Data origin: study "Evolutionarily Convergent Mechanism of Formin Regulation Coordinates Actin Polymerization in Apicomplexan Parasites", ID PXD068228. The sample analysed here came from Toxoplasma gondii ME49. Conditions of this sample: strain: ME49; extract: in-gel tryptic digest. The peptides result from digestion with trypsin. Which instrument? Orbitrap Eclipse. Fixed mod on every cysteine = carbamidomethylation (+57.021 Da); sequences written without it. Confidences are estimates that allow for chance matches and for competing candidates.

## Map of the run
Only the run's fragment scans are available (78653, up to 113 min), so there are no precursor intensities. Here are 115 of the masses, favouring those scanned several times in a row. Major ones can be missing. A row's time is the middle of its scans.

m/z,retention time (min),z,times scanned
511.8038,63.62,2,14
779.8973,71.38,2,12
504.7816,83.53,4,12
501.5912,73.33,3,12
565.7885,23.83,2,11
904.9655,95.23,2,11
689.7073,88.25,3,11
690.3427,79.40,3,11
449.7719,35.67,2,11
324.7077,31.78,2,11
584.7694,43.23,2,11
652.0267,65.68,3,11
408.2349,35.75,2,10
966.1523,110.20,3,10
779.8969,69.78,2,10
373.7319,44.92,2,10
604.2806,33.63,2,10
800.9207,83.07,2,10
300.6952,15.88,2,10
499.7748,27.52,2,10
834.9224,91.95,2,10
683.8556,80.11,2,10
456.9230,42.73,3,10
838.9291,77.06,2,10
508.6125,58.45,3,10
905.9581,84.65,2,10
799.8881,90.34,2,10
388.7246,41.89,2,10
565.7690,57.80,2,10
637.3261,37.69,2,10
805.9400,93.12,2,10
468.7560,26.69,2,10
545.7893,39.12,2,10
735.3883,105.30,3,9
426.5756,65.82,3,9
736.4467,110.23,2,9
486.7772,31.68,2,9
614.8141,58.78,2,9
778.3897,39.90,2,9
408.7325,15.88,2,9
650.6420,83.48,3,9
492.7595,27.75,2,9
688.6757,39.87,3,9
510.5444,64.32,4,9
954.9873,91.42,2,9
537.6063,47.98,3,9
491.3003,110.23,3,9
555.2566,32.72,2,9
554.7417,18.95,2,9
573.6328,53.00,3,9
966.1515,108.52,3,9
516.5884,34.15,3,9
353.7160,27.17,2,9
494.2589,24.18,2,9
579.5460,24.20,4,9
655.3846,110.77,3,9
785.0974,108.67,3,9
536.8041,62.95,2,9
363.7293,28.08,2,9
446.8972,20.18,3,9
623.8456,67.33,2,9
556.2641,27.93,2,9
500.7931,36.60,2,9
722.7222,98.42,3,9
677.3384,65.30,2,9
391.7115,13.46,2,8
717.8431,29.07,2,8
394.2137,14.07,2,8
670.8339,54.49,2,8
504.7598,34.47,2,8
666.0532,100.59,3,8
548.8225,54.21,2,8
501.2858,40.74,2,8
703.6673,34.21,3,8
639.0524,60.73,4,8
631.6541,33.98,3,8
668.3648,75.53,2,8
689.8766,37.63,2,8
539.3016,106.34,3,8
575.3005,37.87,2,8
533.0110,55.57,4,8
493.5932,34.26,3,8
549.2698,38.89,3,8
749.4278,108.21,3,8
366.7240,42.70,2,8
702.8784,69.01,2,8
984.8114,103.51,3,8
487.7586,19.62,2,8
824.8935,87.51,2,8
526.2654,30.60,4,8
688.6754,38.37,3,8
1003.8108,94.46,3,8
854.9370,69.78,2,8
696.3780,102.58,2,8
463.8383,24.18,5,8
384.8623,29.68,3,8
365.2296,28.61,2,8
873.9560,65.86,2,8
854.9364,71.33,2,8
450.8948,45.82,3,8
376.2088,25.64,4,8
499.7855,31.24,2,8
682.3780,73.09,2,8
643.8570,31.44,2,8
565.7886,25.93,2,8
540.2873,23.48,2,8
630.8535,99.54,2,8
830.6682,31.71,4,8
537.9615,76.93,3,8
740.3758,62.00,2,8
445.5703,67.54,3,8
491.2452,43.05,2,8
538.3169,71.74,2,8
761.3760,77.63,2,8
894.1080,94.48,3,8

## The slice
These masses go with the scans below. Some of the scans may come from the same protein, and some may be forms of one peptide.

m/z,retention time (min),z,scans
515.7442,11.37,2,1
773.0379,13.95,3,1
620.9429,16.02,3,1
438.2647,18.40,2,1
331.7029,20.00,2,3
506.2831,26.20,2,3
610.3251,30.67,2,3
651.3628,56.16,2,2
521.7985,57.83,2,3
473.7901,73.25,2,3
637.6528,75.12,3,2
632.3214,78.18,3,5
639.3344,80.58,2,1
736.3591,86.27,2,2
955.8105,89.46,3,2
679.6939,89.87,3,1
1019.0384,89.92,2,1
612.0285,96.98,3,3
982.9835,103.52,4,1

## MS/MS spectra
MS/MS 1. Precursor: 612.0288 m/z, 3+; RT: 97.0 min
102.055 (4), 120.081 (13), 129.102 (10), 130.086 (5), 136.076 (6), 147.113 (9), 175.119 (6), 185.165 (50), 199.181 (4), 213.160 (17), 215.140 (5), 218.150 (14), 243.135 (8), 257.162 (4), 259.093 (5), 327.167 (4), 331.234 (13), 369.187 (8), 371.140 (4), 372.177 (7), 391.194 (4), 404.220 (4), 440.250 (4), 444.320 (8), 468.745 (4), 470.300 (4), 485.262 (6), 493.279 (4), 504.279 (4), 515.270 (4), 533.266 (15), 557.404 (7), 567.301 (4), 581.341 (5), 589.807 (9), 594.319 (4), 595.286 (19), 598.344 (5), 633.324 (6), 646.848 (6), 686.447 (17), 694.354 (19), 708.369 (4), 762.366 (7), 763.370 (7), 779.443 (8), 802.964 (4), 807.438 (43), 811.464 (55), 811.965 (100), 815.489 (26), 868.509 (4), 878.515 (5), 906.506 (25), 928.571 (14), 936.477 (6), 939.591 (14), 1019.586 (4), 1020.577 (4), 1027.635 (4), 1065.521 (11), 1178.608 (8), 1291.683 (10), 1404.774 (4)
Assignments:
* 147.113 = y1
* 218.150 = y2
* 331.234 = y3
* 444.320 = y4
* 557.404 = y5
* 686.447 = y6
* 815.489 = y7
* 928.571 = y8
* 1027.635 = y9
* 811.464 = y14^2
* 213.160 = b2
* 581.341 = b5
* 807.438 = b7
* 404.220 = b7^2
* 906.506 = b8
* 1019.586 = b9
* 129.102 = y1-18
* 130.086 = y1-17
* 185.165 = a2
* 779.443 = a7
* 878.515 = a8
* 215.140 = internal LE-28
* 243.135 = internal LE
* 259.093 = internal EE
* 369.187 = internal PRD
* 372.177 = internal LEE
* 485.262 = internal LEEL
* 595.286 = internal PRDPE
* 694.354 = internal PRDPEV
* 102.055 = imm. E
* 811.965 = y14^2 isotope
Assignment: VLPRDPEVLEELLLAK
How sure: 99%
Alternatives: -
From: Ribosome biogenesis protein NOP53 (TGME49_263440, S8F4Y5)

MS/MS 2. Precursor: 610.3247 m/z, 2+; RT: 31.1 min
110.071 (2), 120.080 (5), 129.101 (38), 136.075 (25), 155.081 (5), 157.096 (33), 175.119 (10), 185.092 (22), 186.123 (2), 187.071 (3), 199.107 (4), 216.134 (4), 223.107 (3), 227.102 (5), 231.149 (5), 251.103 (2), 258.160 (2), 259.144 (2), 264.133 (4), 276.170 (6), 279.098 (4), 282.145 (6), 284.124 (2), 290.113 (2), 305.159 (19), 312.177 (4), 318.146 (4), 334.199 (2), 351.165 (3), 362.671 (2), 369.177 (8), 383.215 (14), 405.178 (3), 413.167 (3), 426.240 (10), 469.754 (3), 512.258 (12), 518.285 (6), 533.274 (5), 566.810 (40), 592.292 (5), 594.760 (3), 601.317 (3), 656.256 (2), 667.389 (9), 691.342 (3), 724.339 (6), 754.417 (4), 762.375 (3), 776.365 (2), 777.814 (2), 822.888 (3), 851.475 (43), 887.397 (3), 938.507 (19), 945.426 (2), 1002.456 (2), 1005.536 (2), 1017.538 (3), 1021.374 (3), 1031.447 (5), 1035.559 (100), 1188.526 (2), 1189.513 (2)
Assignments:
* 175.119 = y1
* 667.389 = y6
* 334.199 = y6^2
* 754.417 = y7
* 851.475 = y8
* 426.240 = y8^2
* 938.507 = y9
* 469.754 = y9^2
* 1035.559 = y10
* 518.285 = y10^2
* 566.810 = y11^2
* 185.092 = b2
* 282.145 = b3
* 369.177 = b4
* 264.133 = b3-18
* 351.165 = b4-18
* 157.096 = a2
* 601.317 = precursor-18^2
* 155.081 = internal GP
Assignment: SPPSPSPLQGPR
How sure: 99%
Alternatives: -
From: Transmembrane protein (TGME49_220240, S8GRB2)
Likely co-fragmented peptide: KFPGYSKPEGEGEGSYDPEAHR, 4+, precursor 610.03. Ions: b2 276.170, y2 312.177, y3 383.215, y4 512.258, y6 724.339, y7 887.397

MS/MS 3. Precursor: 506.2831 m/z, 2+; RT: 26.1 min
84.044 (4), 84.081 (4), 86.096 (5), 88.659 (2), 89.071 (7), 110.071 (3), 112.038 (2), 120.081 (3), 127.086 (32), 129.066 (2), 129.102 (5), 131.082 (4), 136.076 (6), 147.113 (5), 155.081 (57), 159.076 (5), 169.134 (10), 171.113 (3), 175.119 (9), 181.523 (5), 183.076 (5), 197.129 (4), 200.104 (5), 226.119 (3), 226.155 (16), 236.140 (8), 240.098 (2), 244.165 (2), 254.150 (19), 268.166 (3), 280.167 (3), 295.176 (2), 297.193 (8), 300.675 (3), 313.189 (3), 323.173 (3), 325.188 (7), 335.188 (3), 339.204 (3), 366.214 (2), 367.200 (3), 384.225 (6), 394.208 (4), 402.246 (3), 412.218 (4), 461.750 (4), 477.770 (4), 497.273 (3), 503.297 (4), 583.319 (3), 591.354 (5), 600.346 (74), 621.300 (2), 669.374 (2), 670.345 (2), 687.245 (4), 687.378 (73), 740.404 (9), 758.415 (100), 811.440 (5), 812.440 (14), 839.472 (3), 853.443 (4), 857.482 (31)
Assignments:
* 175.119 = y1
* 402.246 = y4
* 503.297 = y5
* 600.346 = y6
* 300.675 = y6^2
* 687.378 = y7
* 758.415 = y8
* 857.482 = y9
* 477.770 = y10^2
* 155.081 = b2
* 254.150 = b3
* 325.188 = b4
* 412.218 = b5
* 583.319 = y6-17
* 669.374 = y7-18
* 670.345 = y7-17
* 335.188 = y7-18^2
* 740.404 = y8-18
* 839.472 = y9-18
* 236.140 = b3-18
* 394.208 = b5-18
* 127.086 = a2
* 226.155 = a3
* 297.193 = a4
* 384.225 = a5
* 497.273 = precursor-18^2
* 131.082 = internal AS-28
* 159.076 = internal AS
* 169.134 = internal PV-28
* 171.113 = internal VA
* 197.129 = internal PV
* 268.166 = internal PVA
* 86.096 = imm. L/I
Assignment: GPVASPTGGLR
How sure: 99%
Alternatives: -
From: Transmembrane protein (TGME49_220240, S8GRB2)

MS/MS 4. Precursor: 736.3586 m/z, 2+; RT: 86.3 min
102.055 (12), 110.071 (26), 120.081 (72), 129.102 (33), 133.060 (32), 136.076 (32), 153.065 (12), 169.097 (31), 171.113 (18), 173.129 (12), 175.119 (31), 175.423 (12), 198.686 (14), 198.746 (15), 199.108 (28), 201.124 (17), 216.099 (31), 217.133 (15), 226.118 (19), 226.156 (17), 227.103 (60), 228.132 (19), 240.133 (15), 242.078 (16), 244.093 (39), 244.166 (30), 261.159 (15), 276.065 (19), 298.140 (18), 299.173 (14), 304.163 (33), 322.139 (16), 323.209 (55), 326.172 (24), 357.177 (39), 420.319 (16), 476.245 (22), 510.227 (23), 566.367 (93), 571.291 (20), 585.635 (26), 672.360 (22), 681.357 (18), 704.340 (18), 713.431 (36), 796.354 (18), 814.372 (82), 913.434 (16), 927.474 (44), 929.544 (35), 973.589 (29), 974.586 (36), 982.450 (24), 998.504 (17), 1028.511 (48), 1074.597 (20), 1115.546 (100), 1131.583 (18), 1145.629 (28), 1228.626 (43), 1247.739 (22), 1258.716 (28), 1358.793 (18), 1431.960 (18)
Assignments:
* 175.119 = y1
* 304.163 = y2
* 814.372 = y6
* 927.474 = y7
* 1028.511 = y8
* 1115.546 = y9
* 1228.626 = y10
* 244.093 = b2
* 357.177 = b3
* 796.354 = y6-18
* 216.099 = a2
* 102.055 = imm. E
* 120.081 = imm. F
Assignment: NEISTIFTFDER
How sure: 99%
Alternatives: -
From: N-acetylglucosaminylphosphatidylinositol deacetylase (TGME49_258110, S8F741)

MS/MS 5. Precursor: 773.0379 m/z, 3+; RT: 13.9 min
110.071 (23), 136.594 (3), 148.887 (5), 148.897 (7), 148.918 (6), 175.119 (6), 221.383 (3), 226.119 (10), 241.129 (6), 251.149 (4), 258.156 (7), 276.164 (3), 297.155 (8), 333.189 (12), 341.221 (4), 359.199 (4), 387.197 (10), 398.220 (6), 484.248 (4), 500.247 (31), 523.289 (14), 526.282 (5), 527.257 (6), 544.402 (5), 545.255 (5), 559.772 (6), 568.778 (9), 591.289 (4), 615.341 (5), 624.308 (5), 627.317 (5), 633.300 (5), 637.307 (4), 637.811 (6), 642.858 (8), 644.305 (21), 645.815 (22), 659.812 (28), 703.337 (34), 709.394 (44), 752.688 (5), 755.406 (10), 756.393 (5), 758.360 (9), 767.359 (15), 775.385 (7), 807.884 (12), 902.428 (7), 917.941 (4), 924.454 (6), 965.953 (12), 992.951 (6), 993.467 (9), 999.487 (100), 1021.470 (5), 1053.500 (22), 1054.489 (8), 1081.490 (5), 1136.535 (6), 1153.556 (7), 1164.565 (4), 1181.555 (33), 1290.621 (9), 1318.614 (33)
Assignments:
* 175.119 = y1
* 276.164 = y2
* 333.189 = y3
* 703.337 = y7
* 902.428 = y9
* 999.487 = y10
* 500.247 = y10^2
* 1136.535 = y11
* 568.778 = y11^2
* 965.953 = y18^2
* 644.305 = y18^3
* 258.156 = b2
* 387.197 = b3
* 484.248 = b4
* 924.454 = b8
* 1053.500 = b9
* 527.257 = b9^2
* 1181.555 = b10
* 591.289 = b10^2
* 1318.614 = b11
* 659.812 = b11^2
* 807.884 = b14^2
* 992.951 = b18^2
* 1021.470 = b19^2
* 559.772 = y11-18^2
* 241.129 = b2-17
* 359.199 = a3
* 1153.556 = a10
* 1290.621 = a11
* 767.359 = precursor-17^3
* 226.119 = internal PQ
* 297.155 = internal PQA
* 110.071 = imm. H
Assignment: TREPPQSQEQHPQAPSGEGTR
How sure: 99%
Alternatives: -
From: Transmembrane protein (TGME49_220240, S8GRB2)

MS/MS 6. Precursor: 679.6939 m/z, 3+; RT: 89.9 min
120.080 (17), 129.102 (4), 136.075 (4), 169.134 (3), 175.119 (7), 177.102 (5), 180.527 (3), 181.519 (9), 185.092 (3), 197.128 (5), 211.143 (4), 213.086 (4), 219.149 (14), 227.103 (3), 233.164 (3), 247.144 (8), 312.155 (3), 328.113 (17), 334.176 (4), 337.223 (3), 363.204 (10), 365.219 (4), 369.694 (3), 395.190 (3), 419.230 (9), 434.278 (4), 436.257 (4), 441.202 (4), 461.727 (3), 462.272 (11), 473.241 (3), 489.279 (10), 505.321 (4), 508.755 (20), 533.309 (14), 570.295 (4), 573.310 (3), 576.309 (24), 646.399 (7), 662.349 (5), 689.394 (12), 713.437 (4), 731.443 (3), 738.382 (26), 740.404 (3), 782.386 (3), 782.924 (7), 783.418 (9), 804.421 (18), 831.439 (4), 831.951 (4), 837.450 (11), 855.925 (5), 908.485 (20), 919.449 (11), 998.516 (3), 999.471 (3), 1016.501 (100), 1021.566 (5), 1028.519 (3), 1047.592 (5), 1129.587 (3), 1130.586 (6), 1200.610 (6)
Assignments:
* 175.119 = y1
* 489.279 = y5
* 576.309 = y6
* 689.394 = y7
* 804.421 = y8
* 919.449 = y9
* 1016.501 = y10
* 508.755 = y10^2
* 1129.587 = y11
* 782.924 = y16^2
* 831.439 = y17^2
* 247.144 = b2
* 473.241 = b4
* 570.295 = b5
* 738.382 = b7
* 837.450 = b8
* 908.485 = b9
* 1021.566 = b10
* 999.471 = y10-17
* 219.149 = a2
* 185.092 = internal PD-28
* 211.143 = internal LP
* 213.086 = internal PD
* 227.103 = internal EP
* 328.113 = internal PDD
* 363.204 = internal PPPA
* 365.219 = internal PPAV
* 436.257 = internal PPAVA
* 462.272 = internal PPPAV
* 533.309 = internal PPPAVA
* 120.080 = imm. F
Assignment: FVEPPPAVALPDDLSGGSLR
How sure: 99%
Alternatives: -
From: Ribosome biogenesis protein NOP53 (TGME49_263440, S8F4Y5)

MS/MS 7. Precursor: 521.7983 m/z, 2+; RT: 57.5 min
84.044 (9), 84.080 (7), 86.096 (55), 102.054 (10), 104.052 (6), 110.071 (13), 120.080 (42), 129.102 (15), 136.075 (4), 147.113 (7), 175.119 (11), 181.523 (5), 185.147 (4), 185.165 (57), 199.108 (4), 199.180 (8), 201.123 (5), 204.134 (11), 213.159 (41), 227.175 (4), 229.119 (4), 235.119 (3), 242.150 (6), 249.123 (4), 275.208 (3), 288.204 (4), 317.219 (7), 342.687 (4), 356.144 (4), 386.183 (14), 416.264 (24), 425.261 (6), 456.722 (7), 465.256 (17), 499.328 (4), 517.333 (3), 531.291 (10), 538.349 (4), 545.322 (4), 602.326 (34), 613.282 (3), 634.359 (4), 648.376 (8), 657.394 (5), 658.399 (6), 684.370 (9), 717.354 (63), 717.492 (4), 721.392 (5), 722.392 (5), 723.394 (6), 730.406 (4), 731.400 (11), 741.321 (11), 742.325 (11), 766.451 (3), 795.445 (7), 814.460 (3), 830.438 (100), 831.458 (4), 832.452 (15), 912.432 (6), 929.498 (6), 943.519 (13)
Assignments:
* 175.119 = y1
* 288.204 = y2
* 416.264 = y4
* 531.291 = y5
* 602.326 = y6
* 717.354 = y7
* 830.438 = y8
* 943.519 = y9
* 213.159 = b2
* 185.165 = a2
* 199.180 = internal LL-28
* 201.123 = internal LD-28
* 227.175 = internal LL
* 229.119 = internal LD
* 242.150 = internal GAL
* 86.096 = imm. L/I
Assignment: VLLDADGALR
How sure: 99%
Alternatives: -
From: Ribosome biogenesis protein NOP53 (TGME49_263440, S8F4Y5)
Likely co-fragmented peptide: TFHPEEVSAM[Oxidation]VLGK, 3+, precursor 520.93. Ions: y1 147.113, y2 204.134, b2 249.123, y3 317.219, b3 386.183, y6 634.359, y7 721.392, b6 741.321

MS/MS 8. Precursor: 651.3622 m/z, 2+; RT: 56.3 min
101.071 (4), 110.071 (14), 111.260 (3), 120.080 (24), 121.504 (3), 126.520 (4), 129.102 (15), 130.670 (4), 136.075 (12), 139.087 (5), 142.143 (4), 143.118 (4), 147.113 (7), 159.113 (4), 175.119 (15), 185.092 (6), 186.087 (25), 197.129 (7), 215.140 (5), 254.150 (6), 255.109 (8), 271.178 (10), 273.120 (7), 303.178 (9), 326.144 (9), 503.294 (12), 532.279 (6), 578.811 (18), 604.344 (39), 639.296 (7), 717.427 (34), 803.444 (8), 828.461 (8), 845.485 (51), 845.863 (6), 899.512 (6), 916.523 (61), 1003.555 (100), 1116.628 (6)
Assignments:
* 175.119 = y1
* 303.178 = y2
* 503.294 = y4
* 604.344 = y5
* 717.427 = y6
* 845.485 = y7
* 916.523 = y8
* 1003.555 = y9
* 186.087 = b3
* 828.461 = y7-17
* 197.129 = internal LT-18
* 215.140 = internal LT
* 101.071 = imm. Q
Assignment: GGALSAQLTSLQR
How sure: 99%
Alternatives: -
From: Ribosome biogenesis protein NOP53 (TGME49_263440, S8F4Y5)

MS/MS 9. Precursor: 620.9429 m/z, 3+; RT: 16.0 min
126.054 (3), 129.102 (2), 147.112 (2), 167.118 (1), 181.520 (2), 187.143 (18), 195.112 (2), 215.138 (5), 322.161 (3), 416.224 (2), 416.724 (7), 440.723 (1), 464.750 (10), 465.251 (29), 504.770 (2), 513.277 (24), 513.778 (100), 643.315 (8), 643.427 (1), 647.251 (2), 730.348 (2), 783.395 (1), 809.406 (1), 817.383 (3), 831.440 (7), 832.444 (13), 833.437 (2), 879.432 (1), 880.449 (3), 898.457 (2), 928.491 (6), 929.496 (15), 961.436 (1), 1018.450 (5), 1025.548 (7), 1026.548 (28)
Assignments:
* 643.315 = y6
* 322.161 = y6^2
* 730.348 = y7
* 817.383 = y8
* 961.436 = y10
* 1018.450 = y11
* 647.251 = b6
Assignment: GM[Oxidation]QQEGPVGGSSSPEQGGR
How sure: 90%
Alternatives: -
From: Transmembrane protein (TGME49_220240, S8GRB2)

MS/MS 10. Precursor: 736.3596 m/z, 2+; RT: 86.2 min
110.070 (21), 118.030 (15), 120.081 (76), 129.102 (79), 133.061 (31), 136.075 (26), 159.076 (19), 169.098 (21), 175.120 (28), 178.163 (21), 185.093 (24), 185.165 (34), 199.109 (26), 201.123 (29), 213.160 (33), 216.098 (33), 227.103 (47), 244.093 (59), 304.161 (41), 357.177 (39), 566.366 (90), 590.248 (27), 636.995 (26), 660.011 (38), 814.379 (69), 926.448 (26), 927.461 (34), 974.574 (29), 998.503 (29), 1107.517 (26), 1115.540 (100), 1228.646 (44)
The same precursor as scan 4 and at about the same time. Recurring here: scan 4's b2, b3, y1, y2, y6, y7 and y9.
Assignments:
* 175.120 = y1
* 304.161 = y2
* 814.379 = y6
* 927.461 = y7
* 1115.540 = y9
* 244.093 = b2
* 357.177 = b3
* 216.098 = a2
* 120.081 = imm. F
Assignment: NEISTIFTFDER
How sure: 99%
Alternatives: -
From: N-acetylglucosaminylphosphatidylinositol deacetylase (TGME49_258110, S8F741)

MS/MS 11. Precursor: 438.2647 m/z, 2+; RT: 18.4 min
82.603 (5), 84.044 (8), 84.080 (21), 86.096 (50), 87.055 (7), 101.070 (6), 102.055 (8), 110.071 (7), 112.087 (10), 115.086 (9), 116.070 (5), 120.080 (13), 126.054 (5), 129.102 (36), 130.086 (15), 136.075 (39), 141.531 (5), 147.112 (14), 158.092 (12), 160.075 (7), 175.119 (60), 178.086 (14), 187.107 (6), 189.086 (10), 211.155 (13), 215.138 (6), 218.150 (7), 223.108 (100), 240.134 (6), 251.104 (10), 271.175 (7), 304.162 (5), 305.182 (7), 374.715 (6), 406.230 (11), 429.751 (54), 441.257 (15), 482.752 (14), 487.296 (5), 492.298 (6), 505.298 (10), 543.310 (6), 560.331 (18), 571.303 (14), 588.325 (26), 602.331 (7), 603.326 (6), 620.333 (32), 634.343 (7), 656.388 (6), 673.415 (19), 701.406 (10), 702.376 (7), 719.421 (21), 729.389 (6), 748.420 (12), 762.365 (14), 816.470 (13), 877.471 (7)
Assignments:
* 175.119 = y1
* 492.298 = y4
* 719.421 = y6
* 441.257 = b4
* 588.325 = b5
* 701.406 = b6
* 158.092 = y1-17
* 271.175 = y2-17
* 603.326 = y5-17
* 571.303 = b5-17
* 560.331 = a5
* 673.415 = a6
* 429.751 = precursor-17^2
* 84.044 = imm. Q-17
* 86.096 = imm. L/I
* 101.070 = imm. Q
* 112.087 = imm. R-17
* 120.080 = imm. F
Assignment: RVQGFLR
How sure: 80%
Alternatives: -
From: Transmembrane protein (TGME49_220240, S8GRB2), if the peptide is right

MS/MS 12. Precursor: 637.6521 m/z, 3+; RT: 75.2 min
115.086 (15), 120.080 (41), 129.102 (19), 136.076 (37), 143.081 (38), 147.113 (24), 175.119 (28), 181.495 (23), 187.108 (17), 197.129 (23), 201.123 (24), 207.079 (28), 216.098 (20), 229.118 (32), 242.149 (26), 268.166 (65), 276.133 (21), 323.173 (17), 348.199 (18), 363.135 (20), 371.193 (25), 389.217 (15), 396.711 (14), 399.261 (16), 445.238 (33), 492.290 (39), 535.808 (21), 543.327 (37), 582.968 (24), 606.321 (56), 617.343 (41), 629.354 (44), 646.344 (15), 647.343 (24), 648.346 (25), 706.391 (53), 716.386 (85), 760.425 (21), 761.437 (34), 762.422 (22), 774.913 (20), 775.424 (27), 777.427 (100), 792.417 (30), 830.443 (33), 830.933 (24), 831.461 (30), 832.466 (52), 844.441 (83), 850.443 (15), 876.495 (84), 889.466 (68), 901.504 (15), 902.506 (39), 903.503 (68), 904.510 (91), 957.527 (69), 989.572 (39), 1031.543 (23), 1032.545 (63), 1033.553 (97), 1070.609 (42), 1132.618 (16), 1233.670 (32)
Assignments:
* 175.119 = y1
* 492.290 = y4
* 629.354 = y5
* 716.386 = y6
* 844.441 = y7
* 957.527 = y8
* 1070.609 = y9
* 535.808 = y9^2
* 1233.670 = y10
* 617.343 = y10^2
* 774.913 = y13^2
* 363.135 = b3
* 207.079 = a2
* 120.080 = imm. F
* 136.076 = imm. Y
Assignment: M[Oxidation]SQTDVYLLQSHGLFR
How sure: 99%
Alternatives: -
From: N-acetylglucosaminylphosphatidylinositol deacetylase (TGME49_258110, S8F741)
Likely co-fragmented peptide: AAVEAALDALAEK, 2+, precursor 636.34. Ions: b2 143.081, y1 147.113, b3 242.149, b4 371.193, y6 646.344, y9 901.504

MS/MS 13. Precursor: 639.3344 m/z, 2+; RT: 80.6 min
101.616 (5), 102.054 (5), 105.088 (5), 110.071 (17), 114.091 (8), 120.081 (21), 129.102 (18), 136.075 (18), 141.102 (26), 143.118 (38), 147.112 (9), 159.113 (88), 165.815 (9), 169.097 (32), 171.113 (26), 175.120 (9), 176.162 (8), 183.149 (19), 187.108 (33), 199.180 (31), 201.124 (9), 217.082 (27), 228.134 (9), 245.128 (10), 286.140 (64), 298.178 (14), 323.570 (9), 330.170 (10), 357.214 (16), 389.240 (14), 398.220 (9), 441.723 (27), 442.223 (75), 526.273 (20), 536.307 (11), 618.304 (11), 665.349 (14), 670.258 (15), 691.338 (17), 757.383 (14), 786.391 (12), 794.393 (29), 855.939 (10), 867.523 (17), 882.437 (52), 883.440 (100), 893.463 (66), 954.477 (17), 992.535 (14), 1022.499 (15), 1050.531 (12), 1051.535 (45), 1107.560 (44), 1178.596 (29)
Assignments:
* 147.112 = y1
* 389.240 = y3
* 536.307 = y4
* 665.349 = y5
* 794.393 = y6
* 893.463 = y7
* 992.535 = y8
* 1107.560 = y9
* 1178.596 = y10
* 171.113 = b2
* 286.140 = b3
* 129.102 = y1-18
* 143.118 = a2
* 102.054 = imm. E
* 120.081 = imm. F
Assignment: VADVVEEFIEK
How sure: 99%
Alternatives: -
From: N-acetylglucosaminylphosphatidylinositol deacetylase (TGME49_258110, S8F741)

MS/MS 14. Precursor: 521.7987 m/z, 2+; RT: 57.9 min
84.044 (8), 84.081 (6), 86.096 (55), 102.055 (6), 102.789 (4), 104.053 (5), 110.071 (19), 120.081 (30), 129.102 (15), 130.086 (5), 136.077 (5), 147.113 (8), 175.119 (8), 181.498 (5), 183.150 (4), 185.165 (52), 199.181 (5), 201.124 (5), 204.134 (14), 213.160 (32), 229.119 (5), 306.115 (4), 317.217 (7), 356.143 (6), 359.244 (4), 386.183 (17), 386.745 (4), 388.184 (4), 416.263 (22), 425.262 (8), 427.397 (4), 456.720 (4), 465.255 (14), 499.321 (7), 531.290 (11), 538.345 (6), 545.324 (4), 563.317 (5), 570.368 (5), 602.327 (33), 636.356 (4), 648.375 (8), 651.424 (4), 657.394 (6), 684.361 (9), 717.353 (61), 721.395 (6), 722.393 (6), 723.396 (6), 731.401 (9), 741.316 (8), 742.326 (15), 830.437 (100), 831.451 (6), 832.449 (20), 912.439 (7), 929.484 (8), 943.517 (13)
Same precursor as scan 7 and at about the same time. Shared peaks include scan 7's b2, y1, y4, y5, y6, y7, y8 and y9.
Assignments:
* 175.119 = y1
* 359.244 = y3
* 416.263 = y4
* 531.290 = y5
* 602.327 = y6
* 717.353 = y7
* 830.437 = y8
* 943.517 = y9
* 213.160 = b2
* 684.361 = b7
* 185.165 = a2
* 201.124 = internal LD-28
* 229.119 = internal LD
* 86.096 = imm. L/I
Assignment: VLLDADGALR
How sure: 99%
Alternatives: -
From: Ribosome biogenesis protein NOP53 (TGME49_263440, S8F4Y5)
Likely co-fragmented peptide: TFHPEEVSAM[Oxidation]VLGK, 3+, precursor 520.93. Ions: y1 147.113, y2 204.134, y3 317.217, b3 386.183, y7 721.395, b6 741.316

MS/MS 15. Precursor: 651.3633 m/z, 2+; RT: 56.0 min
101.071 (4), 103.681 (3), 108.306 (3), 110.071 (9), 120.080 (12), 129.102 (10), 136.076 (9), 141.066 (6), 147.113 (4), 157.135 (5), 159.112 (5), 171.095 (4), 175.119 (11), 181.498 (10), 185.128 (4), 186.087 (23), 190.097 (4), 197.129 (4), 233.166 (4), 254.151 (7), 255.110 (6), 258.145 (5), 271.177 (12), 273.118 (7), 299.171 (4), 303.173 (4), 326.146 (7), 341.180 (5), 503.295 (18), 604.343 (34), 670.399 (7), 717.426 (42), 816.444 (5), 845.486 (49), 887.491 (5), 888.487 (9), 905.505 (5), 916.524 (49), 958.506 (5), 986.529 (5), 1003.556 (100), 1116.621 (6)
Same precursor as scan 8 and at about the same time. Recurring here: scan 8's y1, y2, y4, y5, y6, y7, y8 and y9.
Assignments:
* 175.119 = y1
* 303.173 = y2
* 503.295 = y4
* 604.343 = y5
* 717.426 = y6
* 845.486 = y7
* 916.524 = y8
* 1003.556 = y9
* 186.087 = b3
* 299.171 = b4
* 986.529 = y9-17
* 271.177 = a4
* 157.135 = internal AL-28
* 185.128 = internal AL
* 101.071 = imm. Q
Assignment: GGALSAQLTSLQR
How sure: 99%
Alternatives: -
From: Ribosome biogenesis protein NOP53 (TGME49_263440, S8F4Y5)

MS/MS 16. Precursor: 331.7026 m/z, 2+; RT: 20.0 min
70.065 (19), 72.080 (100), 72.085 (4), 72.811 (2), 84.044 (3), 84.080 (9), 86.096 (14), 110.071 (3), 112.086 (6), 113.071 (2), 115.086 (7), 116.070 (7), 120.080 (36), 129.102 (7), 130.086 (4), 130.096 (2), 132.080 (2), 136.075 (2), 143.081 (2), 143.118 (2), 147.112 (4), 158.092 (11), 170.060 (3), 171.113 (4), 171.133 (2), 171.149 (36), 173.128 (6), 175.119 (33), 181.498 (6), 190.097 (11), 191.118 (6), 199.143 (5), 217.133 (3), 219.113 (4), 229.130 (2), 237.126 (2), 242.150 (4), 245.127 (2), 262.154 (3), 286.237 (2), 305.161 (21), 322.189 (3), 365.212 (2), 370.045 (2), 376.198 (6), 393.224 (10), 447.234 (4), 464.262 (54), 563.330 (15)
Assignments: none
Assignment: unidentified

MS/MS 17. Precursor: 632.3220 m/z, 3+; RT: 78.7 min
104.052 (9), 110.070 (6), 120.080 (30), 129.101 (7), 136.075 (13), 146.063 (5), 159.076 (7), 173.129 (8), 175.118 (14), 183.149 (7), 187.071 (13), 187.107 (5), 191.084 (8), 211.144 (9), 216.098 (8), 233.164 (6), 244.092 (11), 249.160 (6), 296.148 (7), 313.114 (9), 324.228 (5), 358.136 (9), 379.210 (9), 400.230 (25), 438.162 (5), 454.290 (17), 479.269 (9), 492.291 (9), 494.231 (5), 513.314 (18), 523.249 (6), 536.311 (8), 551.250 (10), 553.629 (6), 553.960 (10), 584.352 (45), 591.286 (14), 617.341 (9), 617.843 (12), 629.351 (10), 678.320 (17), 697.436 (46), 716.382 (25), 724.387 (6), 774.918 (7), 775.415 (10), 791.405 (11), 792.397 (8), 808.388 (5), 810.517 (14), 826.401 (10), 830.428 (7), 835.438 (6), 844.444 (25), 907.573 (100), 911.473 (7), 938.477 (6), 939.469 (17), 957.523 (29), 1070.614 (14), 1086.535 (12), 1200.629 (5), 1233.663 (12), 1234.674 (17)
Compared with scan 12, the neutral mass is about 15.99 Da lighter. Shared peaks include that scan's y5, y6, y7, y8, y9, y10, y10^2 and y13^2.
Assignments:
* 175.118 = y1
* 492.291 = y4
* 629.351 = y5
* 716.382 = y6
* 844.444 = y7
* 957.523 = y8
* 479.269 = y8^2
* 1070.614 = y9
* 1233.663 = y10
* 617.341 = y10^2
* 724.387 = y12^2
* 774.918 = y13^2
* 830.428 = y14-17^2
* 191.084 = a2
* 104.052 = imm. M
* 110.070 = imm. H
* 120.080 = imm. F
* 136.075 = imm. Y
* 617.843 = y10^2 isotope
* 775.415 = y13^2 isotope
* 1234.674 = y10 isotope
Assignment: MSQTDVYLLQSHGLFR
How sure: 99%
Alternatives: -
From: N-acetylglucosaminylphosphatidylinositol deacetylase (TGME49_258110, S8F741)
Likely co-fragmented peptide: DAGNPLLALPGAR, 2+, precursor 632.85. Ions: b2 187.071, b3 244.092, b4 358.136, y4 400.230, y5 513.314, y6 584.352, y7 697.436, y8 810.517, y9 907.573

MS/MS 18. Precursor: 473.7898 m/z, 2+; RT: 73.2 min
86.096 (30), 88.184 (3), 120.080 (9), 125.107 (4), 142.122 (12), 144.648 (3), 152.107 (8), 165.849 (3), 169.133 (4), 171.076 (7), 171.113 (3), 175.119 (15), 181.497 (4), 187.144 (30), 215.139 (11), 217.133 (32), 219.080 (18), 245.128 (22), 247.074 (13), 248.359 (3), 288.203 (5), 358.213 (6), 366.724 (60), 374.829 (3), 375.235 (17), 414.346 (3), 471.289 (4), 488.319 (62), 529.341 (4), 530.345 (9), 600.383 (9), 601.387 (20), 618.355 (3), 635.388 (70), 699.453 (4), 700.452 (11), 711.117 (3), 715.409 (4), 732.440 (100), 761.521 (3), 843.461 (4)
Assignments:
* 175.119 = y1
* 288.203 = y2
* 375.235 = y3
* 488.319 = y4
* 635.388 = y5
* 732.440 = y6
* 366.724 = y6^2
* 215.139 = b2
* 358.213 = y3-17
* 471.289 = y4-17
* 618.355 = y5-17
* 715.409 = y6-17
* 187.144 = a2
* 217.133 = internal PF-28
* 245.128 = internal PF
* 86.096 = imm. L/I
* 120.080 = imm. F
Assignment: LTPFLSIR
How sure: 99%
Alternatives: -
From: N-acetylglucosaminylphosphatidylinositol deacetylase (TGME49_258110, S8F741)

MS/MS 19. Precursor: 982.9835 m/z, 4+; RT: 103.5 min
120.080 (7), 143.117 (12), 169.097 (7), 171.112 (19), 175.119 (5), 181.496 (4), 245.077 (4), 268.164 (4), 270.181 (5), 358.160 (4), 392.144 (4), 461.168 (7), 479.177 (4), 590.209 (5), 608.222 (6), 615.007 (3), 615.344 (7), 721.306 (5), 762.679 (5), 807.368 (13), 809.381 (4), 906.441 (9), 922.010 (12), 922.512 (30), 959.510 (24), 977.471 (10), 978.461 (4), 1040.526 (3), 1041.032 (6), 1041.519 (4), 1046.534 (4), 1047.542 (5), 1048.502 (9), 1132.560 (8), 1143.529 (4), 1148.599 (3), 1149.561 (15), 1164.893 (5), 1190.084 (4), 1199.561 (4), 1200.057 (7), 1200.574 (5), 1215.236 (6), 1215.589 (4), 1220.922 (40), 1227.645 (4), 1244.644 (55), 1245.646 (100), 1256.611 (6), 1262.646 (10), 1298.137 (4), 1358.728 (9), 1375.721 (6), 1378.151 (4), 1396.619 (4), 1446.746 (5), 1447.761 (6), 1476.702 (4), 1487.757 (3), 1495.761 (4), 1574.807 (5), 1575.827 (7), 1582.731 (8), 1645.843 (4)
Assignments:
* 175.119 = y1
* 807.368 = y6
* 906.441 = y7
* 977.471 = y8
* 1048.502 = y9
* 1149.561 = y10
* 1262.646 = y11
* 1375.721 = y12
* 1446.746 = y13
* 1574.807 = y14
* 1645.843 = y15
* 1040.526 = y19^2
* 1132.560 = y21^2
* 171.112 = b2
* 270.181 = b3
* 1476.702 = b29^2
* 1041.519 = b31^3
* 1244.644 = y11-18
* 143.117 = a2
* 268.164 = internal VPA
* 1041.032 = y19^2 isotope
* 1447.761 = y13 isotope
Assignment: AVVPAVQTPDHGESYNPSPEAHAQALLTAAVCTLEER
How sure: 90%
Alternatives: -
From: Ribosome biogenesis protein NOP53 (TGME49_263440, S8F4Y5)
Likely co-fragmented peptide: ESFDELPTSPPFSWVAR, 2+, precursor 982.97. Ions: b4 479.177, b5 608.222, b6 721.306, y8 959.510, y9 1046.534

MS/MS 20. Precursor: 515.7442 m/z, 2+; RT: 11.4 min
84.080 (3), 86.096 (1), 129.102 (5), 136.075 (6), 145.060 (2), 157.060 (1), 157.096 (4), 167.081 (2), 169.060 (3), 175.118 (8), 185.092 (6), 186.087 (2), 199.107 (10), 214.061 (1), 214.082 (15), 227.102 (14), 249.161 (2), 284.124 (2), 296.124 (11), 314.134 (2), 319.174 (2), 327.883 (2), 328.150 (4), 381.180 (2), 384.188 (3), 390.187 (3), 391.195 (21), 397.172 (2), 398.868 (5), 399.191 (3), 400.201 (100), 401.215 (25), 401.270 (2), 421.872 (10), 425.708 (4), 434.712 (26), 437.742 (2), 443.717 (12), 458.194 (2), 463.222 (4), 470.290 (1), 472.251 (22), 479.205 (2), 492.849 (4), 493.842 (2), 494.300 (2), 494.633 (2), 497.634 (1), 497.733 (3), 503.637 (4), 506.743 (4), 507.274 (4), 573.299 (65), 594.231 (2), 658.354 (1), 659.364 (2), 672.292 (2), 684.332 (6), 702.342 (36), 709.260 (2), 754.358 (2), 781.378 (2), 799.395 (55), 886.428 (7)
Assignments:
* 175.118 = y1
* 401.215 = y3
* 472.251 = y4
* 573.299 = y5
* 702.342 = y6
* 799.395 = y7
* 400.201 = y7^2
* 886.428 = y8
* 443.717 = y8^2
* 145.060 = b2
* 384.188 = y3-17
* 684.332 = y6-18
* 781.378 = y7-18
* 391.195 = y7-18^2
* 434.712 = y8-18^2
* 214.082 = b3-18
* 506.743 = precursor-18^2
* 157.096 = internal SP-28
* 167.081 = internal SP-18
* 185.092 = internal SP
* 199.107 = internal PE-28
* 227.102 = internal PE
* 296.124 = internal SPE-18
* 314.134 = internal SPE
* 328.150 = internal PET
* 399.191 = internal PETA
Assignment: GSSPETAPER
How sure: 99%
Alternatives: -
From: Transmembrane protein (TGME49_220240, S8GRB2)

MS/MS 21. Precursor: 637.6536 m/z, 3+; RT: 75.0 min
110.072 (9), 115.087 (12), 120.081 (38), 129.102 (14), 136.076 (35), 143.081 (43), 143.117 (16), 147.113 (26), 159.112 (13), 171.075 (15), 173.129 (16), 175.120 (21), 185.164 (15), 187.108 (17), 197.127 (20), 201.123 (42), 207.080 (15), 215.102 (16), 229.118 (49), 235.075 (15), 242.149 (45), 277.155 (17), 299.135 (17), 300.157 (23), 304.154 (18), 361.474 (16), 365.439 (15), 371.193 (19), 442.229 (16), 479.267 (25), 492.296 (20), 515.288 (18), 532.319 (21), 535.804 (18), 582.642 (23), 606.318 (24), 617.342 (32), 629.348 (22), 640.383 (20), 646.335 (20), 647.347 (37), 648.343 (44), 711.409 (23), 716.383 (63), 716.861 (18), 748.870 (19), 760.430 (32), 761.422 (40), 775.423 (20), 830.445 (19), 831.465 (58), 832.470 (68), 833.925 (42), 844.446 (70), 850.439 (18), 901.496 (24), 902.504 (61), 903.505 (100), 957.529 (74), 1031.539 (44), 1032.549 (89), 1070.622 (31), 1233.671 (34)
The same precursor as scan 12 and at about the same time. Shared peaks include scan 12's y5, y6, y7, y8, y9, y9^2, y10 and y10^2.
Assignments:
* 175.120 = y1
* 492.296 = y4
* 629.348 = y5
* 716.383 = y6
* 844.446 = y7
* 957.529 = y8
* 479.267 = y8^2
* 1070.622 = y9
* 535.804 = y9^2
* 1233.671 = y10
* 617.342 = y10^2
* 235.075 = b2
* 830.445 = y14-17^2
* 171.075 = b2-64
* 299.135 = b3-64
* 207.080 = a2
* 110.072 = imm. H
* 120.081 = imm. F
* 136.076 = imm. Y
Assignment: M[Oxidation]SQTDVYLLQSHGLFR
How sure: 99%
Alternatives: -
From: N-acetylglucosaminylphosphatidylinositol deacetylase (TGME49_258110, S8F741)
Likely co-fragmented peptide: AAVEAALDALAEK, 2+, precursor 636.34. Ions: b2 143.081, y1 147.113, b3 242.149, b4 371.193, b5 442.229, y9 901.496

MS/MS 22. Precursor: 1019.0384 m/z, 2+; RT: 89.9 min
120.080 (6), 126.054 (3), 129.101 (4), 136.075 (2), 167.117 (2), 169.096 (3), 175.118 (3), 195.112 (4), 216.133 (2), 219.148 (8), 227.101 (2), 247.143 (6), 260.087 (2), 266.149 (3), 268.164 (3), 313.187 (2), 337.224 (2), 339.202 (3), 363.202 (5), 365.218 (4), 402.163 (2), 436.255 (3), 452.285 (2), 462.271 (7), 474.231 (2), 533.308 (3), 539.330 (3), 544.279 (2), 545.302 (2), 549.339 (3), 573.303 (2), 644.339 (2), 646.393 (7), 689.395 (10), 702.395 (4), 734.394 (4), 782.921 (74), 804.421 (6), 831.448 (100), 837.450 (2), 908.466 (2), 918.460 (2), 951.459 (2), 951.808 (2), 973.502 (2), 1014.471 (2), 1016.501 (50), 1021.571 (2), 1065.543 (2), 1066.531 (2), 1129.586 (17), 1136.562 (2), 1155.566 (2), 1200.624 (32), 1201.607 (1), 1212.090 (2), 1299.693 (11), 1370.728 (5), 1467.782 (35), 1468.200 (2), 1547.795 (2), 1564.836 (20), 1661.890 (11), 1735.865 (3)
The same neutral mass as scan 6, in a different charge state and at about the same time. Recurring here: that scan's b10, y1, y7, y8, y10, y11, y16^2 and y17^2.
Assignments:
* 175.118 = y1
* 689.395 = y7
* 804.421 = y8
* 1016.501 = y10
* 1129.586 = y11
* 1200.624 = y12
* 1299.693 = y13
* 1370.728 = y14
* 1467.782 = y15
* 734.394 = y15^2
* 1564.836 = y16
* 782.921 = y16^2
* 1661.890 = y17
* 831.448 = y17^2
* 247.143 = b2
* 837.450 = b8
* 1021.571 = b10
* 1547.795 = y16-17
* 219.148 = a2
* 167.117 = internal PP-28
* 169.096 = internal PA
* 195.112 = internal PP
* 227.101 = internal EP
* 266.149 = internal PPA
* 268.164 = internal PAV
* 339.202 = internal PAVA
* 363.202 = internal PPPA
* 365.218 = internal PPAV
* 436.255 = internal PPAVA
* 452.285 = internal PAVAL
* 462.271 = internal PPPAV
* 533.308 = internal PPPAVA
* 549.339 = internal PPAVAL
* 120.080 = imm. F
Assignment: FVEPPPAVALPDDLSGGSLR
How sure: 99%
Alternatives: -
From: Ribosome biogenesis protein NOP53 (TGME49_263440, S8F4Y5)

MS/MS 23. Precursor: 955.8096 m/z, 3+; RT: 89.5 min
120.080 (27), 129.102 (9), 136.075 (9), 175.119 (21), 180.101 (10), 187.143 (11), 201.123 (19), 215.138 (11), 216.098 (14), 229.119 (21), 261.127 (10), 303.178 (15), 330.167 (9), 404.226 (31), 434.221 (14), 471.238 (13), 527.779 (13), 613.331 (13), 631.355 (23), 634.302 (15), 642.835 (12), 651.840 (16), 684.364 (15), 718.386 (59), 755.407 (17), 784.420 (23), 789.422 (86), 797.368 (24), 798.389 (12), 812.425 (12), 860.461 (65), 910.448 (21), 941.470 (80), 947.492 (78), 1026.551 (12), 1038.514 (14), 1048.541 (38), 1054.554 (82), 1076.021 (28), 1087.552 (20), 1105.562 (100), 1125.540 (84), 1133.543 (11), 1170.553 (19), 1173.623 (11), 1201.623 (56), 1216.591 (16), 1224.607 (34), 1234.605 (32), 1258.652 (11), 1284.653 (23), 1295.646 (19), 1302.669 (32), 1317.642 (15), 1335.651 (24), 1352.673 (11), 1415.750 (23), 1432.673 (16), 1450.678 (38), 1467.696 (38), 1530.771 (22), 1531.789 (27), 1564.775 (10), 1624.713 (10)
Assignments:
* 175.119 = y1
* 303.178 = y2
* 404.226 = y3
* 631.355 = y5
* 718.386 = y6
* 789.422 = y7
* 860.461 = y8
* 947.492 = y9
* 1048.541 = y10
* 1105.562 = y11
* 1234.605 = y12
* 1335.651 = y13
* 1450.678 = y14
* 613.331 = b5
* 684.364 = b6
* 755.407 = b7
* 812.425 = b8
* 941.470 = b9
* 471.238 = b9^2
* 1054.554 = b10
* 527.779 = b10^2
* 1201.623 = b11
* 1302.669 = b12
* 651.840 = b12^2
* 1415.750 = b13
* 1530.771 = b14
* 1087.552 = y11-18
* 1216.591 = y12-18
* 1317.642 = y13-18
* 1432.673 = y14-18
* 1284.653 = b12-18
* 642.835 = b12-18^2
* 1173.623 = a11
* 187.143 = internal TL-28
* 201.123 = internal LD-28
* 215.138 = internal TL
* 229.119 = internal LD
* 330.167 = internal TLD
* 120.080 = imm. F
Assignment: VDRLEAAGELFTLDTEGTSAASNLTQR
How sure: 99%
Alternatives: -
From: Ribosome biogenesis protein NOP53 (TGME49_263440, S8F4Y5)

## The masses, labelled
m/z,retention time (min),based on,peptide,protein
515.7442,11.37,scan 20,GSSPETAPER,Transmembrane protein (S8GRB2)
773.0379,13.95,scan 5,TREPPQSQEQHPQAPSGEGTR,Transmembrane protein (S8GRB2)
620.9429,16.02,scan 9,GM[Oxidation]QQEGPVGGSSSPEQGGR,Transmembrane protein (S8GRB2)
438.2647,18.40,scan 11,RVQGFLR (uncertain),"Transmembrane protein (S8GRB2), if the peptide is right"
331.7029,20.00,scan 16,unlabelled,-
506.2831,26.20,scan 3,GPVASPTGGLR,Transmembrane protein (S8GRB2)
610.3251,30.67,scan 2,SPPSPSPLQGPR,Transmembrane protein (S8GRB2)
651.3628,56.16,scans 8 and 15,GGALSAQLTSLQR,Ribosome biogenesis protein NOP53 (S8F4Y5)
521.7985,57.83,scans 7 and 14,VLLDADGALR,Ribosome biogenesis protein NOP53 (S8F4Y5)
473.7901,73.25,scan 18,LTPFLSIR,N-acetylglucosaminylphosphatidylinositol deacetylase (S8F741)
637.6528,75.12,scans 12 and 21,M[Oxidation]SQTDVYLLQSHGLFR,N-acetylglucosaminylphosphatidylinositol deacetylase (S8F741)
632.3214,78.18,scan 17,MSQTDVYLLQSHGLFR,N-acetylglucosaminylphosphatidylinositol deacetylase (S8F741)
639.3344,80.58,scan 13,VADVVEEFIEK,N-acetylglucosaminylphosphatidylinositol deacetylase (S8F741)
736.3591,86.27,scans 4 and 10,NEISTIFTFDER,N-acetylglucosaminylphosphatidylinositol deacetylase (S8F741)
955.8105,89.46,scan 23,VDRLEAAGELFTLDTEGTSAASNLTQR,Ribosome biogenesis protein NOP53 (S8F4Y5)
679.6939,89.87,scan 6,FVEPPPAVALPDDLSGGSLR,Ribosome biogenesis protein NOP53 (S8F4Y5)
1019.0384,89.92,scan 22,FVEPPPAVALPDDLSGGSLR,Ribosome biogenesis protein NOP53 (S8F4Y5)
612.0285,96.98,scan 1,VLPRDPEVLEELLLAK,Ribosome biogenesis protein NOP53 (S8F4Y5)
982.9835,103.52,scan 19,AVVPAVQTPDHGESYNPSPEAHAQALLTAAVCTLEER,Ribosome biogenesis protein NOP53 (S8F4Y5)

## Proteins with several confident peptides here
- Scans 1, 6, 7, 8, 14, 15, 19, 22 and 23: 6 peptides of Ribosome biogenesis protein NOP53 (TGME49_263440, S8F4Y5). These scans cover residues 31-57, 275-311, 326-341, 394-403, 521-540 and 547-559 of its 600 residues.
- Scans 2, 3, 5, 9 and 20: 5 peptides of Transmembrane protein (TGME49_220240, S8GRB2). These scans cover residues 125-134, 275-286, 340-358, 427-437 and 495-515 of its 526 residues. Scan 11 may belong here too.
- Scans 4, 10, 12, 13, 17, 18 and 21: 4 peptides of N-acetylglucosaminylphosphatidylinositol deacetylase (TGME49_258110, S8F741). These scans cover residues 217-239, 301-316 and 343-350 of its 383 residues.